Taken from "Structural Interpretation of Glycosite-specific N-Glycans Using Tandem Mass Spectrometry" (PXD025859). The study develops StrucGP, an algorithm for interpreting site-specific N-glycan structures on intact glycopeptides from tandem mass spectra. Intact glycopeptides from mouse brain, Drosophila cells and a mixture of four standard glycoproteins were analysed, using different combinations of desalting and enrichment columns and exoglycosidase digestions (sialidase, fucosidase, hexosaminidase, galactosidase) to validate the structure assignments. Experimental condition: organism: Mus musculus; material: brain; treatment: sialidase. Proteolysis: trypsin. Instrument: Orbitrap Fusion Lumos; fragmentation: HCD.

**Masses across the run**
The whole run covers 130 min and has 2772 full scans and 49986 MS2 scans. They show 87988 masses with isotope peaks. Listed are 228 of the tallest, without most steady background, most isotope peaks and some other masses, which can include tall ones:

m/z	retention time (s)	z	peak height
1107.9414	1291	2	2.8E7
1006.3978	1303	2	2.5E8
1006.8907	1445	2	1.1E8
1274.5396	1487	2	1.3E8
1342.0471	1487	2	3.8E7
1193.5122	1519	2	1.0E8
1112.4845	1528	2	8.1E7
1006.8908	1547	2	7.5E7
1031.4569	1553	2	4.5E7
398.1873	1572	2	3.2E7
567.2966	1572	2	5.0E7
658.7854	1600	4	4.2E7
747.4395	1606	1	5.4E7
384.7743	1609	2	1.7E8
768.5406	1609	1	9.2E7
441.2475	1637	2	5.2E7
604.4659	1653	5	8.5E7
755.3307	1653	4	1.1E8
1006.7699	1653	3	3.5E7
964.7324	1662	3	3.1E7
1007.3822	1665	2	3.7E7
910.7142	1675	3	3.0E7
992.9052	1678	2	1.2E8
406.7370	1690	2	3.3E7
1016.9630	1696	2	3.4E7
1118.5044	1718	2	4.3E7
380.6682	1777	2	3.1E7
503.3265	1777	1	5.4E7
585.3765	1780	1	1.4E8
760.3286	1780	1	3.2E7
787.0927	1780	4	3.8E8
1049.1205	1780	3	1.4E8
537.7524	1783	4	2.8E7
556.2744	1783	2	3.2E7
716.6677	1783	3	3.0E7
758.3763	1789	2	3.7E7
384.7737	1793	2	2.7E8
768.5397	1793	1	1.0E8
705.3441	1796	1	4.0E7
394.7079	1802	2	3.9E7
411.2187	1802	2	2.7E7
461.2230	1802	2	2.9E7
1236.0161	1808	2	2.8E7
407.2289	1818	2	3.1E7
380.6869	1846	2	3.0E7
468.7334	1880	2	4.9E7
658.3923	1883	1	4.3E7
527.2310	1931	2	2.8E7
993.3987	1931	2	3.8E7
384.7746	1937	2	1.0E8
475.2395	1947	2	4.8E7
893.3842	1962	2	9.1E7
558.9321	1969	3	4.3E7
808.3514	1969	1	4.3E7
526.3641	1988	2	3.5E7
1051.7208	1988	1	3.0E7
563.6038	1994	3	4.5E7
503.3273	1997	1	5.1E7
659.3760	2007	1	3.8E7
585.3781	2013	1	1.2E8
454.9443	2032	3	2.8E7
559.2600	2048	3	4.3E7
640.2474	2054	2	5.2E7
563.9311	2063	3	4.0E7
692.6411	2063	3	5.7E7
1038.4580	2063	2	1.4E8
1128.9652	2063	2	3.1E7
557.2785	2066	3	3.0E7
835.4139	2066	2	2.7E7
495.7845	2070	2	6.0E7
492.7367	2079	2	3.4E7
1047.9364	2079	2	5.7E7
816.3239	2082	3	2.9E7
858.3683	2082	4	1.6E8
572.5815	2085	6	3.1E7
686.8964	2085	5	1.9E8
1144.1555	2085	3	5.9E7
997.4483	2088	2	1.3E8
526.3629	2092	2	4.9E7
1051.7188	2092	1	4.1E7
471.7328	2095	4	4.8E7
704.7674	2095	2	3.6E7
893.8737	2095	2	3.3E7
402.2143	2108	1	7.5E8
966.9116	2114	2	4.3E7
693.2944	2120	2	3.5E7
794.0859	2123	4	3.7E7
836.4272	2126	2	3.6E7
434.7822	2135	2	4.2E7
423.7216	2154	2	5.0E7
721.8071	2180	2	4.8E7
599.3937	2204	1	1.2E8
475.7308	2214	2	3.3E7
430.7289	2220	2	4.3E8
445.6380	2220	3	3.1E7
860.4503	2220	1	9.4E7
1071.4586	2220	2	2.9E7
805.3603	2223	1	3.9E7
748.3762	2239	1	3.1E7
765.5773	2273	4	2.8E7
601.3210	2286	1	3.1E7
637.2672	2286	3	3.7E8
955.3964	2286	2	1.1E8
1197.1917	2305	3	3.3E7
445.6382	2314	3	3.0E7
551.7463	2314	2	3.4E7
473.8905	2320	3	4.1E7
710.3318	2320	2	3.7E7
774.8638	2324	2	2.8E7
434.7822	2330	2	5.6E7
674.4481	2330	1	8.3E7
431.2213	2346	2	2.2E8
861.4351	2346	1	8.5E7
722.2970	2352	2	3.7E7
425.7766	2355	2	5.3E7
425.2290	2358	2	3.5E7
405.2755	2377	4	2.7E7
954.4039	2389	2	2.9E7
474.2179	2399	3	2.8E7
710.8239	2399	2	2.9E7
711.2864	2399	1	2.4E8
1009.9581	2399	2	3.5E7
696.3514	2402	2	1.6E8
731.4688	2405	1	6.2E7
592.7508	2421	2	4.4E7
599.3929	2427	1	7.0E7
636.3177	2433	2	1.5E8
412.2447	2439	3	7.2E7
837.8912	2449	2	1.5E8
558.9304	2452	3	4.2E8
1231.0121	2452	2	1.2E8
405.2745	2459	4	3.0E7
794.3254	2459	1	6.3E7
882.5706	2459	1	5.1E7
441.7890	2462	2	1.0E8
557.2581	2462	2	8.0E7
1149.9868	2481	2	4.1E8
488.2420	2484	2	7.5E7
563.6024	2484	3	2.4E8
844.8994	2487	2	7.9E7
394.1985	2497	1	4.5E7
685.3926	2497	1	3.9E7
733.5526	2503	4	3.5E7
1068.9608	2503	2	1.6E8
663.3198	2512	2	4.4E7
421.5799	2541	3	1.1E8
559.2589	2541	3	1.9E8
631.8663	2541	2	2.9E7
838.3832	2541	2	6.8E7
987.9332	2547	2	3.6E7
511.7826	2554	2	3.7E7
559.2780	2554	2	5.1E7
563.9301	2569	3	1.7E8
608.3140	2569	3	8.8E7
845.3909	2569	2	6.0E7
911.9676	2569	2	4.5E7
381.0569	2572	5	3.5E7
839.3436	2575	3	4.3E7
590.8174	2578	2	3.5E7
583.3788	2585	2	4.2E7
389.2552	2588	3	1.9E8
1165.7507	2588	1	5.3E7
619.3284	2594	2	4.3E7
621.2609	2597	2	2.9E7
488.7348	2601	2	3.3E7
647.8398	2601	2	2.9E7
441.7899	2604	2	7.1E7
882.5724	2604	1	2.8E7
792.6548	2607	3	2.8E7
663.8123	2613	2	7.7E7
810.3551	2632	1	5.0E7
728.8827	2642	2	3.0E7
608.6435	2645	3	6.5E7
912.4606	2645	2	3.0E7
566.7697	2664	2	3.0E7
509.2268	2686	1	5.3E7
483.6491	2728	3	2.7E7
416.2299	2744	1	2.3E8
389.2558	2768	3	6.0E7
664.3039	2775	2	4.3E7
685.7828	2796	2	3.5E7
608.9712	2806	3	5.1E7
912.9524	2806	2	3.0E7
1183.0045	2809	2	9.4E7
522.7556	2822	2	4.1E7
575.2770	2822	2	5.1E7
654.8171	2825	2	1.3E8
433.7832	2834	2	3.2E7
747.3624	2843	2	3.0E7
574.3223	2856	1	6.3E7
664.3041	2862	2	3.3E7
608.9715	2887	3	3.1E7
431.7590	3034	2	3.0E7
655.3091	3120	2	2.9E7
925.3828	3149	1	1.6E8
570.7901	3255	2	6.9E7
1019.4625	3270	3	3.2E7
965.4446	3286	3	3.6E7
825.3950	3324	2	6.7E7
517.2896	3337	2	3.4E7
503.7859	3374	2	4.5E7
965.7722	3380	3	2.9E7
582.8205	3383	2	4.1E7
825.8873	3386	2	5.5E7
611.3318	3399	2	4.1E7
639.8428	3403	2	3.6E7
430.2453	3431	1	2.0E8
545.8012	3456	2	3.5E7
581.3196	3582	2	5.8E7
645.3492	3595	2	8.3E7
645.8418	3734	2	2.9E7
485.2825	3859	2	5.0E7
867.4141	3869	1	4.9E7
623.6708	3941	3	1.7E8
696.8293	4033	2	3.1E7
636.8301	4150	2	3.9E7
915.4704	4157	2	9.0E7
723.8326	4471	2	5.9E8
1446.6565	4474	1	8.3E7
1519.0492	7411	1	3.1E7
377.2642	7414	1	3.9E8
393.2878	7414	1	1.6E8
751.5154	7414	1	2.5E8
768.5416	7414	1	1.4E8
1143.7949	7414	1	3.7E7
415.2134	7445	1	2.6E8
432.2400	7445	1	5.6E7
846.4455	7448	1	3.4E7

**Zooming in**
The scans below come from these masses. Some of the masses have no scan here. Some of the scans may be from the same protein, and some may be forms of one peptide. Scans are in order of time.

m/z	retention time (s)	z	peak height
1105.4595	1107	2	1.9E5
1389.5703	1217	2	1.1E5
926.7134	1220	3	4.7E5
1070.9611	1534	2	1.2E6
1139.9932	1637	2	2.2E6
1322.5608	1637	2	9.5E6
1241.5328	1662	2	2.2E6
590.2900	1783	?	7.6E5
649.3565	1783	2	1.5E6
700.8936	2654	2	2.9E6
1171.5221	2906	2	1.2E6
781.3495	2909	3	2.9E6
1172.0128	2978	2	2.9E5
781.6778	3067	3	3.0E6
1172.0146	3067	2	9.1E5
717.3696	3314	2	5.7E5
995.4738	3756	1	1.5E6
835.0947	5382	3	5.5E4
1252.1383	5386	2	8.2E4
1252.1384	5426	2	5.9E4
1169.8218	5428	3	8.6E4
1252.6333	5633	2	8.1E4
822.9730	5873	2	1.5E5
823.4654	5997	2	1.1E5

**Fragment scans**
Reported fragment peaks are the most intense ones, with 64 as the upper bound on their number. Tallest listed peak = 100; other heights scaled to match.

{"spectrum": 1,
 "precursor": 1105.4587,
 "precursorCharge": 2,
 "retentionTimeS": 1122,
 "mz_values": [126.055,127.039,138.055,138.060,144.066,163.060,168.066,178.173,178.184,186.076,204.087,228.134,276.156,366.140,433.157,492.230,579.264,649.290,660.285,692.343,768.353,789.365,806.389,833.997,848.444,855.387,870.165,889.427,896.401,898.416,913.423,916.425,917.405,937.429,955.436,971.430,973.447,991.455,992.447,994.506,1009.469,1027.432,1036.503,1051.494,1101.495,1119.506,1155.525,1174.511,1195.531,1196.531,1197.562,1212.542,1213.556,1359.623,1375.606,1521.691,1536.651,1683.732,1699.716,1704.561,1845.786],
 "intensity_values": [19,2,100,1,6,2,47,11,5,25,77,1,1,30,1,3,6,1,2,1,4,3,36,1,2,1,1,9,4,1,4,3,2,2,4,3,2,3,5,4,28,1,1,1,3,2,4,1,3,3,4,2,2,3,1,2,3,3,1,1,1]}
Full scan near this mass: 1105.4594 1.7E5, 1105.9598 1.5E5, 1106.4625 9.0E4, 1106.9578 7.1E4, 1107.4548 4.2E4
Explained peaks: y2+ +EK (276.156) | y4+ +SE (492.230) | y5+ +S (579.264) | y6+ +I (692.343) | b2+ +NI (228.134) | b6+ (660.285) | HexNAc fragment (138.055) | HexNAc fragment (144.066) | HexNAc-2H2O (168.066) | HexNAc-H2O (186.076) | HexNAc (204.087) | HexHexNAc (366.140) | Y0+ (806.389) | Y1+ (1009.469) | Y1+Fuc+ (1155.525) | Y2+ (1212.542) | Y4+ (1536.651) | internal SSEE (433.157)
Possible identities:
  N(HexNAc3Hex4Fuc1)ISSEEK (confidence 90%)
Source protein: Neural cell adhesion molecule 1 (Ncam1, P13595)

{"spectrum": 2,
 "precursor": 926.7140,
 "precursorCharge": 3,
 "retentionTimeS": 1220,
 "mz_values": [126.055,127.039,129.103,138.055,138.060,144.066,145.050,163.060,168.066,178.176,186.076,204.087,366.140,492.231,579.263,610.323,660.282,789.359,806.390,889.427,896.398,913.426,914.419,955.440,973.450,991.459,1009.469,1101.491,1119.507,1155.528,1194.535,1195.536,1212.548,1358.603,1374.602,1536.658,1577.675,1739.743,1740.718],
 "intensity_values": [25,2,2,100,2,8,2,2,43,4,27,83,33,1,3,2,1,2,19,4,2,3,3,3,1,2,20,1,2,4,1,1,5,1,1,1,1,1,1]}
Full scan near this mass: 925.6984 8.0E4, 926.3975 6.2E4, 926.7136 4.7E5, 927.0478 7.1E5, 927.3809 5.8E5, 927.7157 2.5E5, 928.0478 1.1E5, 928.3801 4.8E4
Explained peaks: y4+ (492.231) | y5+ +S (579.263) | b6+ (660.282) | y1-H2O+ (129.103) | HexNAc fragment (138.055) | HexNAc fragment (144.066) | HexNAc-2H2O (168.066) | HexNAc-H2O (186.076) | HexNAc (204.087) | HexHexNAc (366.140) | Y0+ (806.390) | Y1+ (1009.469) | Y1+Fuc+ (1155.528) | Y2+ (1212.548) | Y2+Fuc+ (1358.603) | Y3+ (1374.602) | Y4+ (1536.658)
Possible identities:
  NISSEEK plus an N-glycan near 1972 Da; its composition is open (confidence 90%)
Source protein: Neural cell adhesion molecule 1 (Ncam1, P13595)

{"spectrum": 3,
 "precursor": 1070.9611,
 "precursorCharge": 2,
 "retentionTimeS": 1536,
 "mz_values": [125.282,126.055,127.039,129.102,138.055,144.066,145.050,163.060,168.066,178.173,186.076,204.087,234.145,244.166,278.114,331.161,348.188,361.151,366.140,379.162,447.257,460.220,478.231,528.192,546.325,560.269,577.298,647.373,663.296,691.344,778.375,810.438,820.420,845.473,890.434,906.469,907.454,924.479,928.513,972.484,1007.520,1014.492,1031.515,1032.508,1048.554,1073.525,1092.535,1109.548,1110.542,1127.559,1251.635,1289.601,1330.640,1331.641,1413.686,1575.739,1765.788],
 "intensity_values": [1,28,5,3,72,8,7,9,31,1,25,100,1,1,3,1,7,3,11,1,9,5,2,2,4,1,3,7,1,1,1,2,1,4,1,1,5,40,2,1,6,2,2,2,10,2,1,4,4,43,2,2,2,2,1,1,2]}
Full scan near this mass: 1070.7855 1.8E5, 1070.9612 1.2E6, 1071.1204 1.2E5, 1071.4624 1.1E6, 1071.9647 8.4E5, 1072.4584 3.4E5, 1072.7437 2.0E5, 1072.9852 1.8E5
Explained peaks: y2+ +SK (234.145) | y3+ +N (348.188) | y4+ +V (447.257) | y5+ +V (546.325) | y6+ +T (647.373) | y7+ +Y (810.438) | b2+ +NY (278.114) | b3+ +T (379.162) | b4+ +V (478.231) | b5+ +V (577.298) | b6+ +N (691.344) | b7+ +S (778.375) | y1-H2O+ (129.102) | y3-NH3+ (331.161) | b3-H2O+ (361.151) | b4-H2O+ (460.220) | b5-NH3+ (560.269) | HexNAc fragment (138.055) | HexNAc fragment (144.066) | HexNAc-2H2O (168.066) | HexNAc-H2O (186.076) | HexNAc (204.087) | HexHexNAc (366.140) | Hex2HexNAc (528.192) | Y0+ (924.479) | Y1+ (1127.559) | Y2+ (1330.640) | Y2+ isotope (1331.641)
Possible identities:
  N(HexNAc2Hex5)YTVVNSK (confidence 90%)
Source protein: Adhesion G protein-coupled receptor B3 (Adgrb3, Q80ZF8)

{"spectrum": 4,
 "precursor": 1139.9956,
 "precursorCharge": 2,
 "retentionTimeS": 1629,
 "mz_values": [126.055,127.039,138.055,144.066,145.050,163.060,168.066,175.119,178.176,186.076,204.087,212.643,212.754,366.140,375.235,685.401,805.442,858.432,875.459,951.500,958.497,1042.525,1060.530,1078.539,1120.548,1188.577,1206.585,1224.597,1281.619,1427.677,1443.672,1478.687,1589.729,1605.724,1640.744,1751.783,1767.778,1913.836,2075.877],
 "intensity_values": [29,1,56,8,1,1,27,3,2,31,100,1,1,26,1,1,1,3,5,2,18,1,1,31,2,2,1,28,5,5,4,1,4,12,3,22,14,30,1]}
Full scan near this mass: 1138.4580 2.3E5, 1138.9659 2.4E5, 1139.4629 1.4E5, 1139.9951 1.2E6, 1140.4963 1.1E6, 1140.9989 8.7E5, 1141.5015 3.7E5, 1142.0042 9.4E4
Explained peaks: y1+ +R (175.119) | y3+ +TV (375.235) | HexNAc fragment (138.055) | HexNAc fragment (144.066) | HexNAc-2H2O (168.066) | HexNAc-H2O (186.076) | HexNAc (204.087) | HexHexNAc (366.140) | Y0+ (875.459) | Y1+ (1078.539) | Y1+Fuc+ (1224.597) | Y2+ (1281.619) | Y2+Fuc+ (1427.677) | Y3+ (1443.672) | Y4+ (1605.724) | Y5+ (1767.778)
Possible identities:
  GTDNITVR, glycosylated (about 1404 Da of glycan, composition uncertain) (confidence 90%)
Source protein: Limbic system-associated membrane protein (LSAMP, Q13449, Homo sapiens) (or a close relative)

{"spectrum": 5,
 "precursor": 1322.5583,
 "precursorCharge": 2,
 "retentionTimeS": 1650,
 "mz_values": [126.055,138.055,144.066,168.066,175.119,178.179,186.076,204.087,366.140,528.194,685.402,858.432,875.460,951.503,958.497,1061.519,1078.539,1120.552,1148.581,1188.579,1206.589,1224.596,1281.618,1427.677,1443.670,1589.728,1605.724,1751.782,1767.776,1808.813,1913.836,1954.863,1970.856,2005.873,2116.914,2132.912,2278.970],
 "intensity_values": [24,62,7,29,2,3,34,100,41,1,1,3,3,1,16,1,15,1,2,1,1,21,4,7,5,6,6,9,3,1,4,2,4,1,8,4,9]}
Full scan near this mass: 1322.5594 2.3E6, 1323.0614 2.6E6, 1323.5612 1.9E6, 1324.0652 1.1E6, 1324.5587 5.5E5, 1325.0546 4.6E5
Explained peaks: none made
Possible identities: unassigned

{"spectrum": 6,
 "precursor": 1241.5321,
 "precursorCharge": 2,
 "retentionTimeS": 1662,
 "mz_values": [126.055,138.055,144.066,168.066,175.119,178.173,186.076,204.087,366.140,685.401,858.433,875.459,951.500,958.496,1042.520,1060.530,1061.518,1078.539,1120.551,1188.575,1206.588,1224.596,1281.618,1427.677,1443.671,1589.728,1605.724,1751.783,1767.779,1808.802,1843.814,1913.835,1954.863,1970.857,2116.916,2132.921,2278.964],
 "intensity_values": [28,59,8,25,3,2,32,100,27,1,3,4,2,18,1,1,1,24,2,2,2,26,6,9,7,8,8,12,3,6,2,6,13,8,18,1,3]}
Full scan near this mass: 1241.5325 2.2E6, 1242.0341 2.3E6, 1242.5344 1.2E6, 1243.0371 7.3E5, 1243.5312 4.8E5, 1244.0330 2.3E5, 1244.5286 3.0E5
Explained peaks: none made
Possible identities: no reliable match

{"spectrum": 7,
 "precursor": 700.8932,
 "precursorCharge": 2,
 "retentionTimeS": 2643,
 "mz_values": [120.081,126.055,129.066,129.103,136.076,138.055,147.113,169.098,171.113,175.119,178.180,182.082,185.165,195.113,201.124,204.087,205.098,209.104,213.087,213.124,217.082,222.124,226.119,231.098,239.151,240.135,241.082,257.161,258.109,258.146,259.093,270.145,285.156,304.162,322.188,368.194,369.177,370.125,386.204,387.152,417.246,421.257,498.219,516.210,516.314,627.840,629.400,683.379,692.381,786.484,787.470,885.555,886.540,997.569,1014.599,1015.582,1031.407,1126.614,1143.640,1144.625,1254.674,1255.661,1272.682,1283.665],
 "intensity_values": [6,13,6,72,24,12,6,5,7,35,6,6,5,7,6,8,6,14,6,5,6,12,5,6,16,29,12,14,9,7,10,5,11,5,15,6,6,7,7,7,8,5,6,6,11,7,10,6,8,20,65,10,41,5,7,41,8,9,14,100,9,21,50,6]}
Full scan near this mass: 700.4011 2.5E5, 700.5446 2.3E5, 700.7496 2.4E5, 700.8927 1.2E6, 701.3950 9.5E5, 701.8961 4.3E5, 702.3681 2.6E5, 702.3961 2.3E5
Explained peaks: y1+ +R (175.119) | y2+ +Q(deam) (304.162) | y3+ +I (417.246) | y4+ +V (516.314) | y5+ +I (629.400) | y7+ +SA (787.470) | y8+ +V (886.540) | y9+ +E (1015.582) | y10+ +E (1144.625) | y11+ +Q (1272.682) | b2+ +KQ (257.161) | b3+ +E (386.204) | y9-H2O+ (997.569) | y10-H2O+ (1126.614) | y11-H2O+ (1254.674) | y11-NH3+ (1255.661) | y11-H2O++ (627.840) | b2-H2O+ (239.151) | b2-NH3+ (240.135) | b3-H2O+ (368.194) | b3-NH3+ (369.177) | b4-NH3+ (498.219) | precursor-NH3++ (692.381) | internal EE-CO (231.098) | internal EE-H2O (241.082) | internal QE (258.109) | internal VSA (258.146) | internal EE (259.093) | internal QEE (387.152)
Possible identities:
  KQEEVSAIVIQ(deam)R (confidence 50%)
  KQEEVSALVIQ(deam)R (confidence 50%)
These differ only by I and L, which have the same mass.
Source protein: Sodium channel protein type 2 subunit alpha (Scn2a, B1AWN6)

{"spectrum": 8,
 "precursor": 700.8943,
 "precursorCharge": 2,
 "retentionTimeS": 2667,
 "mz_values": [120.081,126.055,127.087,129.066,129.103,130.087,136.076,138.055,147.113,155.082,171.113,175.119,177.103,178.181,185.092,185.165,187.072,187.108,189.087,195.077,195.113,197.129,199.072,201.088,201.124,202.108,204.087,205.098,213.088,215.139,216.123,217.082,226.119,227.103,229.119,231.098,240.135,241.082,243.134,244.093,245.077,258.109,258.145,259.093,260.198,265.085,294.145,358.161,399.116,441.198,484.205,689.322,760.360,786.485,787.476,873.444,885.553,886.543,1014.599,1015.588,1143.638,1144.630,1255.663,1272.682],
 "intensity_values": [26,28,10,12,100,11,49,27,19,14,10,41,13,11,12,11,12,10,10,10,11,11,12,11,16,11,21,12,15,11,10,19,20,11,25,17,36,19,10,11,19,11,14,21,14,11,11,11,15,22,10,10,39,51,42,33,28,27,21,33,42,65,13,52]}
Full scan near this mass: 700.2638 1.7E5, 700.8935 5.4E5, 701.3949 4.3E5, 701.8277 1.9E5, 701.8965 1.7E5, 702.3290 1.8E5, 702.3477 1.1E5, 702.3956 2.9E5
Explained peaks: y1+ +R (175.119) | y7+ (786.485) | y8+ +V (885.553) | y9+ +E (1014.599) | y10+ +E (1143.638) | y11+ +Q(deam) (1272.682) | b2+ +KQ(deam) (258.145) | y11-NH3+ (1255.663) | b2-H2O+ (240.135) | internal EEV (358.161)
Possible identities:
  KQ(deam)EEVSAIVIQR (confidence 50%)
  KQ(deam)EEVSALVIQR (confidence 50%)
These differ only by I and L, which have the same mass.
Source protein: Sodium channel protein type 2 subunit alpha (Scn2a, B1AWN6)

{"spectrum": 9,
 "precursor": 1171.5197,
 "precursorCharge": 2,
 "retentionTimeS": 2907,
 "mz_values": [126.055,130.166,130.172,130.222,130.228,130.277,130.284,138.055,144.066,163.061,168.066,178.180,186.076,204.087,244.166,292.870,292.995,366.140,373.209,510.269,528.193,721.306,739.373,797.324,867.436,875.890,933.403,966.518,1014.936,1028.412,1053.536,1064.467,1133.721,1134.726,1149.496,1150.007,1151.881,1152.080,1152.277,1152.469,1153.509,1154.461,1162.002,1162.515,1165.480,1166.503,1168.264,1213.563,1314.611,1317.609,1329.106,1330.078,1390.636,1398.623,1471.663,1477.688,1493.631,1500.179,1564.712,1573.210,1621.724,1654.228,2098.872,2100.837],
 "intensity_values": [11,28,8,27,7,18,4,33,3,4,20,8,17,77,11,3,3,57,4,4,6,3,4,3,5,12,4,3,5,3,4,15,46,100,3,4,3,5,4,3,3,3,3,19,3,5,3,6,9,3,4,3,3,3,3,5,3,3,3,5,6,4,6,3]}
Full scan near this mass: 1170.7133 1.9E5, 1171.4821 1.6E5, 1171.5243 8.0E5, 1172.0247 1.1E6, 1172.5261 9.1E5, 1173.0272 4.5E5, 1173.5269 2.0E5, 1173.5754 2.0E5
Explained peaks: y2+ +PK (244.166) | y3+ +E (373.209) | y4+ +H (510.269) | y6+ +TQ (739.373) | y7+ +Q (867.436) | y9+ +SV (1053.536) | y10+ +C(cam) (1213.563) | y11+ +T (1314.611) | y12+ +Y (1477.688) | y13+ +S (1564.712) | y14+ +G (1621.724) | y15++ +E (875.890) | y16++ +D (933.403) | y17++ +Y (1014.936) | y18++ +V (1064.467) | b6+ (721.306) | b9+ +GSY (1028.412) | b18+ (2098.872) | precursor-H2O++ (1162.515)
Possible identities:
  VDVYDEGSYTC(cam)SVQTQHEPK (confidence 99%)
Source protein: Limbic system-associated membrane protein (LSAMP, Q13449, Homo sapiens)

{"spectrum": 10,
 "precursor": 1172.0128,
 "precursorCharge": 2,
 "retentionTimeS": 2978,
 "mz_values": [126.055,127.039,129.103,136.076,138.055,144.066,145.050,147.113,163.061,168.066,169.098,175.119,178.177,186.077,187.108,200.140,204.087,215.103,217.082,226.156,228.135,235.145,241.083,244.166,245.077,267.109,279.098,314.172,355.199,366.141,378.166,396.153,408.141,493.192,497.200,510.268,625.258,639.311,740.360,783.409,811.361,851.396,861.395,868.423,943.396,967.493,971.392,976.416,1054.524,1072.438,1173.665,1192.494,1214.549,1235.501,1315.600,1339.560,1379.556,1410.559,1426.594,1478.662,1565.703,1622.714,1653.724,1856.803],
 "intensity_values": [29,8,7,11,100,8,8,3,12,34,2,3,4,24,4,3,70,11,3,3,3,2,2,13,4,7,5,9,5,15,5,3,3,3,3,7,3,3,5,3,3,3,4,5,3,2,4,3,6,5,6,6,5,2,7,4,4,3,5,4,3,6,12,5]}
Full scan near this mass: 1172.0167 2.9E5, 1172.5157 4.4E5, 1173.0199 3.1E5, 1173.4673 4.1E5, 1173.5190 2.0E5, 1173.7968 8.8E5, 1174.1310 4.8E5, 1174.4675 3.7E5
Compared with scan 9, this peptide measures about 0.99 Da heavier. Shared peaks include that scan's y2+ and y4+. Shifted by that mass: scan 9's y6+ to 740.360, y7+ to 868.423, y9+ to 1054.524, y10+ to 1214.549, y11+ to 1315.600.
Explained peaks: y1+ +K (147.113) | y2+ +P (244.166) | y4+ +HE (510.268) | y5+ +Q(deam) (639.311) | y6+ +T (740.360) | y7+ +Q (868.423) | y8+ +V (967.493) | y9+ +S (1054.524) | y10+ +C(cam) (1214.549) | y11+ +T (1315.600) | y12+ +Y (1478.662) | y13+ +S (1565.703) | y14+ +G (1622.714) | b2+ +VD (215.103) | b3+ +V (314.172) | y1-H2O+ (129.103) | y2-H2O+ (226.156) | y3-H2O+ (355.199) | y7-NH3+ (851.396) | a2+ (187.108) | immonium Y (136.076)
Possible identities:
  VDVYDEGSYTC(cam)SVQTQ(deam)HEPK (confidence 99%)
Source protein: Limbic system-associated membrane protein (LSAMP, Q13449, Homo sapiens)

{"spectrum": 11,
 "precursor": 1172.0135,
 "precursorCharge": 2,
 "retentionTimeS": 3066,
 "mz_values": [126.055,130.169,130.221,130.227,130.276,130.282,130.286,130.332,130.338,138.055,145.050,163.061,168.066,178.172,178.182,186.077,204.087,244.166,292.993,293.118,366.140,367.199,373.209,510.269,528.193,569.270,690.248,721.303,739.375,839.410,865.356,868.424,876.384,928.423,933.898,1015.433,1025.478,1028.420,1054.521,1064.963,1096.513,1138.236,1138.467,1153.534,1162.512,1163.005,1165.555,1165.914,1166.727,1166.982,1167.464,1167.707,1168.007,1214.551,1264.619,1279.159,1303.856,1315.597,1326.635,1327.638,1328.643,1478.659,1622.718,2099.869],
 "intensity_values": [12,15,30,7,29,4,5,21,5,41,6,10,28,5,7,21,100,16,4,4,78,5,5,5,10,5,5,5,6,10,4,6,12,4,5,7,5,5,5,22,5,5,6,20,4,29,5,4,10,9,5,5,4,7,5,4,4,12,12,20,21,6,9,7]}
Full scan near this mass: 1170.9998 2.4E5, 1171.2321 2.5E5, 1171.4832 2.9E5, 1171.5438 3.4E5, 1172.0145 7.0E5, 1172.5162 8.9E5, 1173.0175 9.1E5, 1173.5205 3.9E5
The same precursor as scan 10. A modification may sit on another residue here, which would move the fragments between the two sites. The peaks in common include scan 10's y2+, y4+, y7+, y9+, y10+, y11+, y12+ and y14+.
Explained peaks: y2+ +PK (244.166) | y3+ +E (373.209) | y4+ +H (510.269) | y6+ +TQ (739.375) | y7+ +Q(deam) (868.424) | y9+ +SV (1054.521) | y10+ +C(cam) (1214.551) | y11+ +T (1315.597) | y12+ +Y (1478.659) | y14+ +GS (1622.718) | y15++ +E (876.384) | y16++ +D (933.898) | y17++ +Y (1015.433) | y18++ +V (1064.963) | b6+ (721.303) | b8+ +GS (865.356) | b9+ +Y (1028.420) | b18+ (2099.869) | precursor-H2O++ (1163.005)
Possible identities:
  VDVYDEGSYTC(cam)SVQ(deam)TQHEPK (confidence 98%)
Source protein: Limbic system-associated membrane protein (LSAMP, Q13449, Homo sapiens)

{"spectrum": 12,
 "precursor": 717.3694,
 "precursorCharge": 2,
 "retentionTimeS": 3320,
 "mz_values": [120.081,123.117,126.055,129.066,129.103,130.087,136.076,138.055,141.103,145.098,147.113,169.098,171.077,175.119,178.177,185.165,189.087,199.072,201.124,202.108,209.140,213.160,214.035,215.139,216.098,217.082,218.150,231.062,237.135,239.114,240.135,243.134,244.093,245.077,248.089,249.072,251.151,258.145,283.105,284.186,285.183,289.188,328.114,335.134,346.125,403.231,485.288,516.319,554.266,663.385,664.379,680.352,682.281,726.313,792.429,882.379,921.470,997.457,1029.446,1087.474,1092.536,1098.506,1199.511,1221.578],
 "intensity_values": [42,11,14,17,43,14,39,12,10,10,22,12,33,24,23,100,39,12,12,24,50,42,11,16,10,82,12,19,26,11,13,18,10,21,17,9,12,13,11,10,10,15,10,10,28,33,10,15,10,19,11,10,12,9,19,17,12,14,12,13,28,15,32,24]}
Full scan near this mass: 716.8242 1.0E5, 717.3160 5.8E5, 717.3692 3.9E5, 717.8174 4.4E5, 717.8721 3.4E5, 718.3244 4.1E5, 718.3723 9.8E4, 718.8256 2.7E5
Explained peaks: y1+ +K (147.113) | y2+ +A (218.150) | y3+ +A (289.188) | y4+ +N (403.231) | y5+ +I (516.319) | y6+ +F (663.385) | y7+ +Q(deam) (792.429) | y8+ +E (921.470) | y10+ +GN (1092.536) | y11+ +E (1221.578) | b2+ +VL (213.160) | y1-H2O+ (129.103) | y1-NH3+ (130.087) | y2-NH3+ (201.124) | a2+ (185.165) | immonium F (120.081)
Possible identities:
  VLEGNEQ(deam)FINAAK (confidence 99%)
Source protein: Trypsin (P00761, Sus scrofa) (or a close relative), a common contaminant

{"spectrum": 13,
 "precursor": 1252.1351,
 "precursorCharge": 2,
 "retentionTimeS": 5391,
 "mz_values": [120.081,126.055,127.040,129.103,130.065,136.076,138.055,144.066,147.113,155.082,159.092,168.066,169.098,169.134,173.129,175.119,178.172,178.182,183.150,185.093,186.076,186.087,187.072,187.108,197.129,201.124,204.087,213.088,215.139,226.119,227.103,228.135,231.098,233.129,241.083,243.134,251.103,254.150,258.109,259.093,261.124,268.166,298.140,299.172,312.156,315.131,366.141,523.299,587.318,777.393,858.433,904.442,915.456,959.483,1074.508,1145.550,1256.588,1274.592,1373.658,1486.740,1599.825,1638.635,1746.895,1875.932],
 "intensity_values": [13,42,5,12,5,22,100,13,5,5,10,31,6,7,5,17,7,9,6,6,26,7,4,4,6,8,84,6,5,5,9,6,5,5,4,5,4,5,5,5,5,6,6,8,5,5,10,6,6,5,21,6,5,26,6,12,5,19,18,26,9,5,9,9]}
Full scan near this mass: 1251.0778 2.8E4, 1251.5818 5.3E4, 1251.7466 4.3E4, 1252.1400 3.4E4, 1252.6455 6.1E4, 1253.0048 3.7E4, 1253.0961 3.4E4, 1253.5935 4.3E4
Explained peaks: y1+ +R (175.119) | y5+ (587.318) | y8+ +PSS (858.433) | y9+ +T (959.483) | y10+ +D (1074.508) | y11+ +A (1145.550) | y12+ +Q(deam) (1274.592) | y13+ +V (1373.658) | y14+ +L (1486.740) | y15+ +I (1599.825) | y16+ +F (1746.895) | y17+ +E (1875.932) | b3+ +IGQ (299.172) | b8+ (904.442) | y12-H2O+ (1256.588) | internal GQE (315.131) | immonium F (120.081)
Possible identities:
  IGQESLEFILVQ(deam)ADTPSSPSIDR (confidence 99%)
Source protein: Neural cell adhesion molecule 1 (Ncam1, P13595)

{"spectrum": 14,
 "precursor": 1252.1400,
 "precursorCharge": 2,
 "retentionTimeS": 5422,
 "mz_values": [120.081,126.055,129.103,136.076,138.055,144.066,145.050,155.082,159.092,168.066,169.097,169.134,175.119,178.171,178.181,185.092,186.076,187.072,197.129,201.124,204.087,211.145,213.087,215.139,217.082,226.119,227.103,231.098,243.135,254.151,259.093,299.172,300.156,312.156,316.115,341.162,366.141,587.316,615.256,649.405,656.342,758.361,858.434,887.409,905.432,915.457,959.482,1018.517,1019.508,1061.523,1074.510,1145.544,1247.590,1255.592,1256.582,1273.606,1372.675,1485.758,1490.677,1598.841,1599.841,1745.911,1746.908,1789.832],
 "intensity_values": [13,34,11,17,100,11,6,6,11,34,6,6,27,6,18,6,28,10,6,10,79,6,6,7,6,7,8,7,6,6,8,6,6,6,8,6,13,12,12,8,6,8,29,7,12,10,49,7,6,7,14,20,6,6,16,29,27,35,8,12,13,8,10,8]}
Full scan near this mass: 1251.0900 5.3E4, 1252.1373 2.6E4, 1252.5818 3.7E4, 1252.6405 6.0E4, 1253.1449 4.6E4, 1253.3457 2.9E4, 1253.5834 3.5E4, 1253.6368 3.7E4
The same precursor as scan 13. A modification may sit on another residue here, which would move the fragments between the two sites. Shared peaks include that scan's y1+, y5+, y8+, y9+, y10+ and y11+.
Explained peaks: y1+ +R (175.119) | y5+ (587.316) | y8+ +PSS (858.434) | y9+ +T (959.482) | y10+ +D (1074.510) | y11+ +A (1145.544) | y12+ +Q (1273.606) | y13+ +V (1372.675) | y14+ +L (1485.758) | y15+ +I (1598.841) | y16+ +F (1745.911) | b3+ +IGQ(deam) (300.156) | b7+ (758.361) | b8+ +F (905.432) | b9+ +I (1018.517) | y6-H2O+ (656.342) | y12-H2O+ (1255.592) | y12-NH3+ (1256.582) | b8-H2O+ (887.409) | internal VQA (299.172) | internal GQ(deam)E (316.115) | immonium F (120.081) | y15+ isotope (1599.841) | y16+ isotope (1746.908)
Possible identities:
  IGQ(deam)ESLEFILVQADTPSSPSIDR (confidence 85%)
  other (confidence 15%)
Source protein: Neural cell adhesion molecule 1 (Ncam1, P13595)

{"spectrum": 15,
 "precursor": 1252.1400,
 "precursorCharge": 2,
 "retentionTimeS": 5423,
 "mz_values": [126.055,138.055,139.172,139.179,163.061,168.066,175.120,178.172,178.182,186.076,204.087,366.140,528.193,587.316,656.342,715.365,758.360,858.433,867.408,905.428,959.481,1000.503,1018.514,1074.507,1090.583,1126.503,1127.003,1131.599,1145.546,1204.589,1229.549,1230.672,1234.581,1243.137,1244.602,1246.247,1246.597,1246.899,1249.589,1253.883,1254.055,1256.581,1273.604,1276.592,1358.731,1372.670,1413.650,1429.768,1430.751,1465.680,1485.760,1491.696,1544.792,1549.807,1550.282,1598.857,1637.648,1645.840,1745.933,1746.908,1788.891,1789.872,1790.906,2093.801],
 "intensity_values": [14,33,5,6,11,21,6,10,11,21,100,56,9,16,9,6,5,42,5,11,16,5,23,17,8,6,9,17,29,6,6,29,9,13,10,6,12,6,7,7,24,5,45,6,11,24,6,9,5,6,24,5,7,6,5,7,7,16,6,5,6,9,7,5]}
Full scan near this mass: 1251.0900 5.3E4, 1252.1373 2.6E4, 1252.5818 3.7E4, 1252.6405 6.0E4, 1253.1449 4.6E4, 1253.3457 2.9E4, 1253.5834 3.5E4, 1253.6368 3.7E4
The same precursor as scan 14 and at about the same time. Recurring here: scan 14's y9+, y10+, y11+, y12+, y13+, y14+, y15+ and y16+.
Explained peaks: y1+ +R (175.120) | y5+ (587.316) | y8+ +PSS (858.433) | y9+ +T (959.481) | y10+ +D (1074.507) | y11+ +A (1145.546) | y12+ +Q (1273.604) | y13+ +V (1372.670) | y14+ +L (1485.760) | y15+ +I (1598.857) | y16+ +F (1745.933) | b7+ (758.360) | b8+ +F (905.428) | b9+ +I (1018.514) | b10+ +L (1131.599) | b11+ +V (1230.672) | b12+ +Q (1358.731) | b13+ +A (1429.768) | b14+ +D (1544.792) | b15+ +T (1645.840) | y6-H2O+ (656.342) | y12-NH3+ (1256.581) | b9-H2O+ (1000.503) | precursor-H2O++ (1243.137)
Possible identities:
  IGQ(deam)ESLEFILVQADTPSSPSIDR (confidence 90%)
Source protein: Neural cell adhesion molecule 1 (Ncam1, P13595)

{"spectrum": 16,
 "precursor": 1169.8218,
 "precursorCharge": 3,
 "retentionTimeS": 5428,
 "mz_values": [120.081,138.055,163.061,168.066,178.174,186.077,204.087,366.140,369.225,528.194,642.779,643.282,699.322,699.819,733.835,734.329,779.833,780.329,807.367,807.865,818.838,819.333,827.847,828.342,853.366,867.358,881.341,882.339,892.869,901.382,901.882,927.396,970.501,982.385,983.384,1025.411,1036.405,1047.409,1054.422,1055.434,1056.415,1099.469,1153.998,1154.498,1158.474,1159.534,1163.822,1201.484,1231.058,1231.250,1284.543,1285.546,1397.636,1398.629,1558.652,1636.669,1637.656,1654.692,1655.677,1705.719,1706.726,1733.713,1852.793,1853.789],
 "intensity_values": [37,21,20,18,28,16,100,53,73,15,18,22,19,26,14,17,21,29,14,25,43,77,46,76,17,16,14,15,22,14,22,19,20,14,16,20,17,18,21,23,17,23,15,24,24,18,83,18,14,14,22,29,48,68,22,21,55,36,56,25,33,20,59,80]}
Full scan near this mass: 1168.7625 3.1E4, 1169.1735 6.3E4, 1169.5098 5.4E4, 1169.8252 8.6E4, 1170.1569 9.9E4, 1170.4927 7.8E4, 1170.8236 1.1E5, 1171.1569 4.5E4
Explained peaks: none made
Possible identities: no reliable match

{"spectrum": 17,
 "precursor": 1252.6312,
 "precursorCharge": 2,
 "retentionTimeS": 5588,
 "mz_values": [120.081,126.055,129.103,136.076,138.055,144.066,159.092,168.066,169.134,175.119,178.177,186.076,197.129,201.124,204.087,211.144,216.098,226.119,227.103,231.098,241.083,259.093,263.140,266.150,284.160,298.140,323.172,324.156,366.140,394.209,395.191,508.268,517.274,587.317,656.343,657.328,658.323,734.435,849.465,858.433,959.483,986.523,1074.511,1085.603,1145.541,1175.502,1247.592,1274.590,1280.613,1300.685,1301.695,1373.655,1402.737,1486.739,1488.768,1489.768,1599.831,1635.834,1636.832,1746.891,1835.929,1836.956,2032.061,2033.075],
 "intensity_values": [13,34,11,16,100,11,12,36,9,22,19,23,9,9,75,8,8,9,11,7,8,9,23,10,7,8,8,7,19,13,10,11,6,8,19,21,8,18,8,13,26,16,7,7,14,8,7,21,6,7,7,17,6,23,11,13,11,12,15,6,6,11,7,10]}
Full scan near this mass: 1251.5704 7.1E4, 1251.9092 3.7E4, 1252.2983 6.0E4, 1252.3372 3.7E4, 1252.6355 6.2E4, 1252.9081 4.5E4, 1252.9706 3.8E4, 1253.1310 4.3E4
Against scan 14, this peptide measures about 0.98 Da heavier. The peaks in common include that scan's y1+, y5+, y8+, y9+, y10+ and y11+. Moved by the same mass: scan 14's y12+ to 1274.590, y13+ to 1373.655, y14+ to 1486.739, y15+ to 1599.831, y16+ to 1746.891.
Explained peaks: y1+ +R (175.119) | y5+ (587.317) | y8+ +PSS (858.433) | y9+ +T (959.483) | y10+ +D (1074.511) | y11+ +A (1145.541) | y12+ +Q(deam) (1274.590) | y13+ +V (1373.655) | y14+ +L (1486.739) | y15+ +I (1599.831) | y16+ +F (1746.891) | y6-H2O+ (656.343) | y6-NH3+ (657.328) | immonium F (120.081)
Possible identities:
  IGQ(deam)ESLEFILVQ(deam)ADTPSSPSIDR (confidence 65%)
  IGQESLEFILVQ(deam)ADTPSSPSIDR selected as M+1 (confidence 25%)
The 1 Da shift has two readings: isotope or deamidation.
Source protein: Neural cell adhesion molecule 1 (Ncam1, P13595)

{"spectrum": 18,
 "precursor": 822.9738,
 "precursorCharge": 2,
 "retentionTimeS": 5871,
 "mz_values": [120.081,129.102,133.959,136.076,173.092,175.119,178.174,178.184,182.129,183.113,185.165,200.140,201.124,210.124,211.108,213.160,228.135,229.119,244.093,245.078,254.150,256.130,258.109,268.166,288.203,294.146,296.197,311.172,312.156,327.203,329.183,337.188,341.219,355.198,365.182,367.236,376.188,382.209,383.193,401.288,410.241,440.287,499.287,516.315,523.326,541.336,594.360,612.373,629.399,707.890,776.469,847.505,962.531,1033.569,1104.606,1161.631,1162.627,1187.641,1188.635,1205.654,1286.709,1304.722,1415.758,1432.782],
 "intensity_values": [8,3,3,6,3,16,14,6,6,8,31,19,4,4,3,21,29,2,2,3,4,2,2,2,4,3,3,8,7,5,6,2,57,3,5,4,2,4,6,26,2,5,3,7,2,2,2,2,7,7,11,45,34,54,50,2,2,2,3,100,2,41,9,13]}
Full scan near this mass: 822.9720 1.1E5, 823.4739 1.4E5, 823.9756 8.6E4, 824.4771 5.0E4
Explained peaks: y1+ +R (175.119) | y2+ +I (288.203) | y3+ +L (401.288) | y4+ +D (516.315) | y5+ +L (629.399) | y6+ +F (776.469) | y7+ +A (847.505) | y8+ +D (962.531) | y9+ +A (1033.569) | y10+ +A (1104.606) | y11+ +T (1205.654) | y12+ +V (1304.722) | y13+ +Q (1432.782) | b2+ +IV (213.160) | b3+ +Q (341.219) | b4+ +V (440.287) | b5+ +T (541.336) | b6+ +A (612.373) | y4-NH3+ (499.287) | y11-H2O+ (1187.641) | y11-NH3+ (1188.635) | y12-H2O+ (1286.709) | y13-NH3+ (1415.758) | y13-H2O++ (707.890) | b5-H2O+ (523.326) | b6-H2O+ (594.360) | a2+ (185.165) | internal TA (173.092) | internal VT-H2O (183.113) | internal VQ-CO (200.140) | internal VT (201.124) | internal VQ (228.135) | internal LD (229.119) | internal AAD (258.109) | internal QVT-H2O (311.172) | internal VQV (327.203) | internal QVT (329.183) | internal FLD (376.188) | immonium F (120.081)
Possible identities:
  IVQVTAADAFLDLIR (confidence 99%)
Source protein: Excitatory amino acid transporter 1 (Slc1a3, P56564)

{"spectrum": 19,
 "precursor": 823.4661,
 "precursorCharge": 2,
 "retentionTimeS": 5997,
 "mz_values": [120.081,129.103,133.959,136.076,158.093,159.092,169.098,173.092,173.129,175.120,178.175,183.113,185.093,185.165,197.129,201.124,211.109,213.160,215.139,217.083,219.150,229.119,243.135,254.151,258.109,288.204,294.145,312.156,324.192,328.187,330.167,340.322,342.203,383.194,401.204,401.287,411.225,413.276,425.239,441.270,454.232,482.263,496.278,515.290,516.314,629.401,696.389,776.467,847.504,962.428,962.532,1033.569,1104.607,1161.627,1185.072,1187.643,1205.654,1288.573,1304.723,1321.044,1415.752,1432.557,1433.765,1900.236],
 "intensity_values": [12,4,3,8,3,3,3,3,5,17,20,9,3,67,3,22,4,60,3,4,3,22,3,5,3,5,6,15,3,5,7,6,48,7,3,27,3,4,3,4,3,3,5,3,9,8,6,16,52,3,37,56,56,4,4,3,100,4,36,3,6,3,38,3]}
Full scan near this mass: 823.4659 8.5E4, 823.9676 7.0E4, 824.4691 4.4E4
Relative to scan 18, the neutral mass is about 0.98 Da heavier. Recurring here: scan 18's y5+, y6+, y7+, y8+, y9+, y10+, y11+ and y12+. Shifted by that mass: scan 18's b3+ to 342.203, b4+ to 441.270, y13+ to 1433.765.
Explained peaks: y1+ +R (175.120) | y2+ +I (288.204) | y3+ +L (401.287) | y4+ +D (516.314) | y5+ +L (629.401) | y6+ +F (776.467) | y7+ +A (847.504) | y8+ +D (962.532) | y9+ +A (1033.569) | y10+ +A (1104.607) | y11+ +T (1205.654) | y12+ +V (1304.723) | y13+ +Q(deam) (1433.765) | b2+ +IV (213.160) | b3+ +Q(deam) (342.203) | b4+ +V (441.270) | y1-NH3+ (158.093) | y11-H2O+ (1187.643) | y13-H2O+ (1415.752) | b3-H2O+ (324.192) | a2+ (185.165) | a4+ (413.276) | internal TA (173.092) | internal VT-CO (173.129) | internal VT-H2O (183.113) | internal VT (201.124) | internal VQ(deam) (229.119) | internal AAD (258.109) | internal Q(deam)VT-H2O (312.156) | internal VQ(deam)V (328.187) | internal Q(deam)VT (330.167) | internal Q(deam)VTA (401.204) | immonium F (120.081)
Possible identities:
  IVQ(deam)VTAADAFLDLIR (confidence 99%)
Source protein: Excitatory amino acid transporter 1 (Slc1a3, P56564)

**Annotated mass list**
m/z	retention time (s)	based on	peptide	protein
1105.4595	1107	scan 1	N(HexNAc3Hex4Fuc1)ISSEEK	Ncam1
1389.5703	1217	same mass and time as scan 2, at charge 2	NISSEEK with an N-glycan of about 1972 Da, composition not settled	Ncam1
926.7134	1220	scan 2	NISSEEK plus an N-glycan near 1972 Da; its composition is open	Ncam1
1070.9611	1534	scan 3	N(HexNAc2Hex5)YTVVNSK	Adgrb3
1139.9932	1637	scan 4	GTDNITVR carrying about 1404 Da of N-glycan of unsettled composition	LSAMP (or a close relative)
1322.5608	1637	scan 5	no label	-
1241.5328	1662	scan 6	no label	-
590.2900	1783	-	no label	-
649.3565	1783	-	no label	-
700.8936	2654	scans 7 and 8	KQEEVSAIVIQ(deam)R (I or L uncertain)	Scn2a
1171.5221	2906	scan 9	VDVYDEGSYTC(cam)SVQTQHEPK	LSAMP
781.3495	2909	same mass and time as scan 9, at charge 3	VDVYDEGSYTC(cam)SVQTQHEPK	LSAMP
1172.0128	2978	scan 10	VDVYDEGSYTC(cam)SVQTQ(deam)HEPK	LSAMP
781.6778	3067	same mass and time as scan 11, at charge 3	VDVYDEGSYTC(cam)SVQ(deam)TQHEPK	LSAMP
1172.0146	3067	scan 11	VDVYDEGSYTC(cam)SVQ(deam)TQHEPK	LSAMP
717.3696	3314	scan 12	VLEGNEQ(deam)FINAAK	Trypsin (P00761) of Sus scrofa (or a close relative), a contaminant
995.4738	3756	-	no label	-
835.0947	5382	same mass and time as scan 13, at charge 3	IGQESLEFILVQ(deam)ADTPSSPSIDR	Ncam1
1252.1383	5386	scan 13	IGQESLEFILVQ(deam)ADTPSSPSIDR	Ncam1
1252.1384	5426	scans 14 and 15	IGQ(deam)ESLEFILVQADTPSSPSIDR	Ncam1
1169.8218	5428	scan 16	no label	-
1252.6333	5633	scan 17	IGQ(deam)ESLEFILVQ(deam)ADTPSSPSIDR (uncertain)	Ncam1
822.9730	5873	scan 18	IVQVTAADAFLDLIR	Slc1a3
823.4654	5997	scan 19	IVQ(deam)VTAADAFLDLIR	Slc1a3

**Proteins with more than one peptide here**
- Scans 1, 2, 13, 14, 15 and 17: 2 peptides of Neural cell adhesion molecule 1 (Ncam1, P13595). These scans cover residues 348-354 and 486-508 of its 1115 residues.
- Scans 4, 9, 10 and 11: 2 peptides of Limbic system-associated membrane protein (LSAMP, Q13449, Homo sapiens). These scans cover residues 37-44 and 101-120 of its 338 residues. 1 of the peptides could also come from a close relative.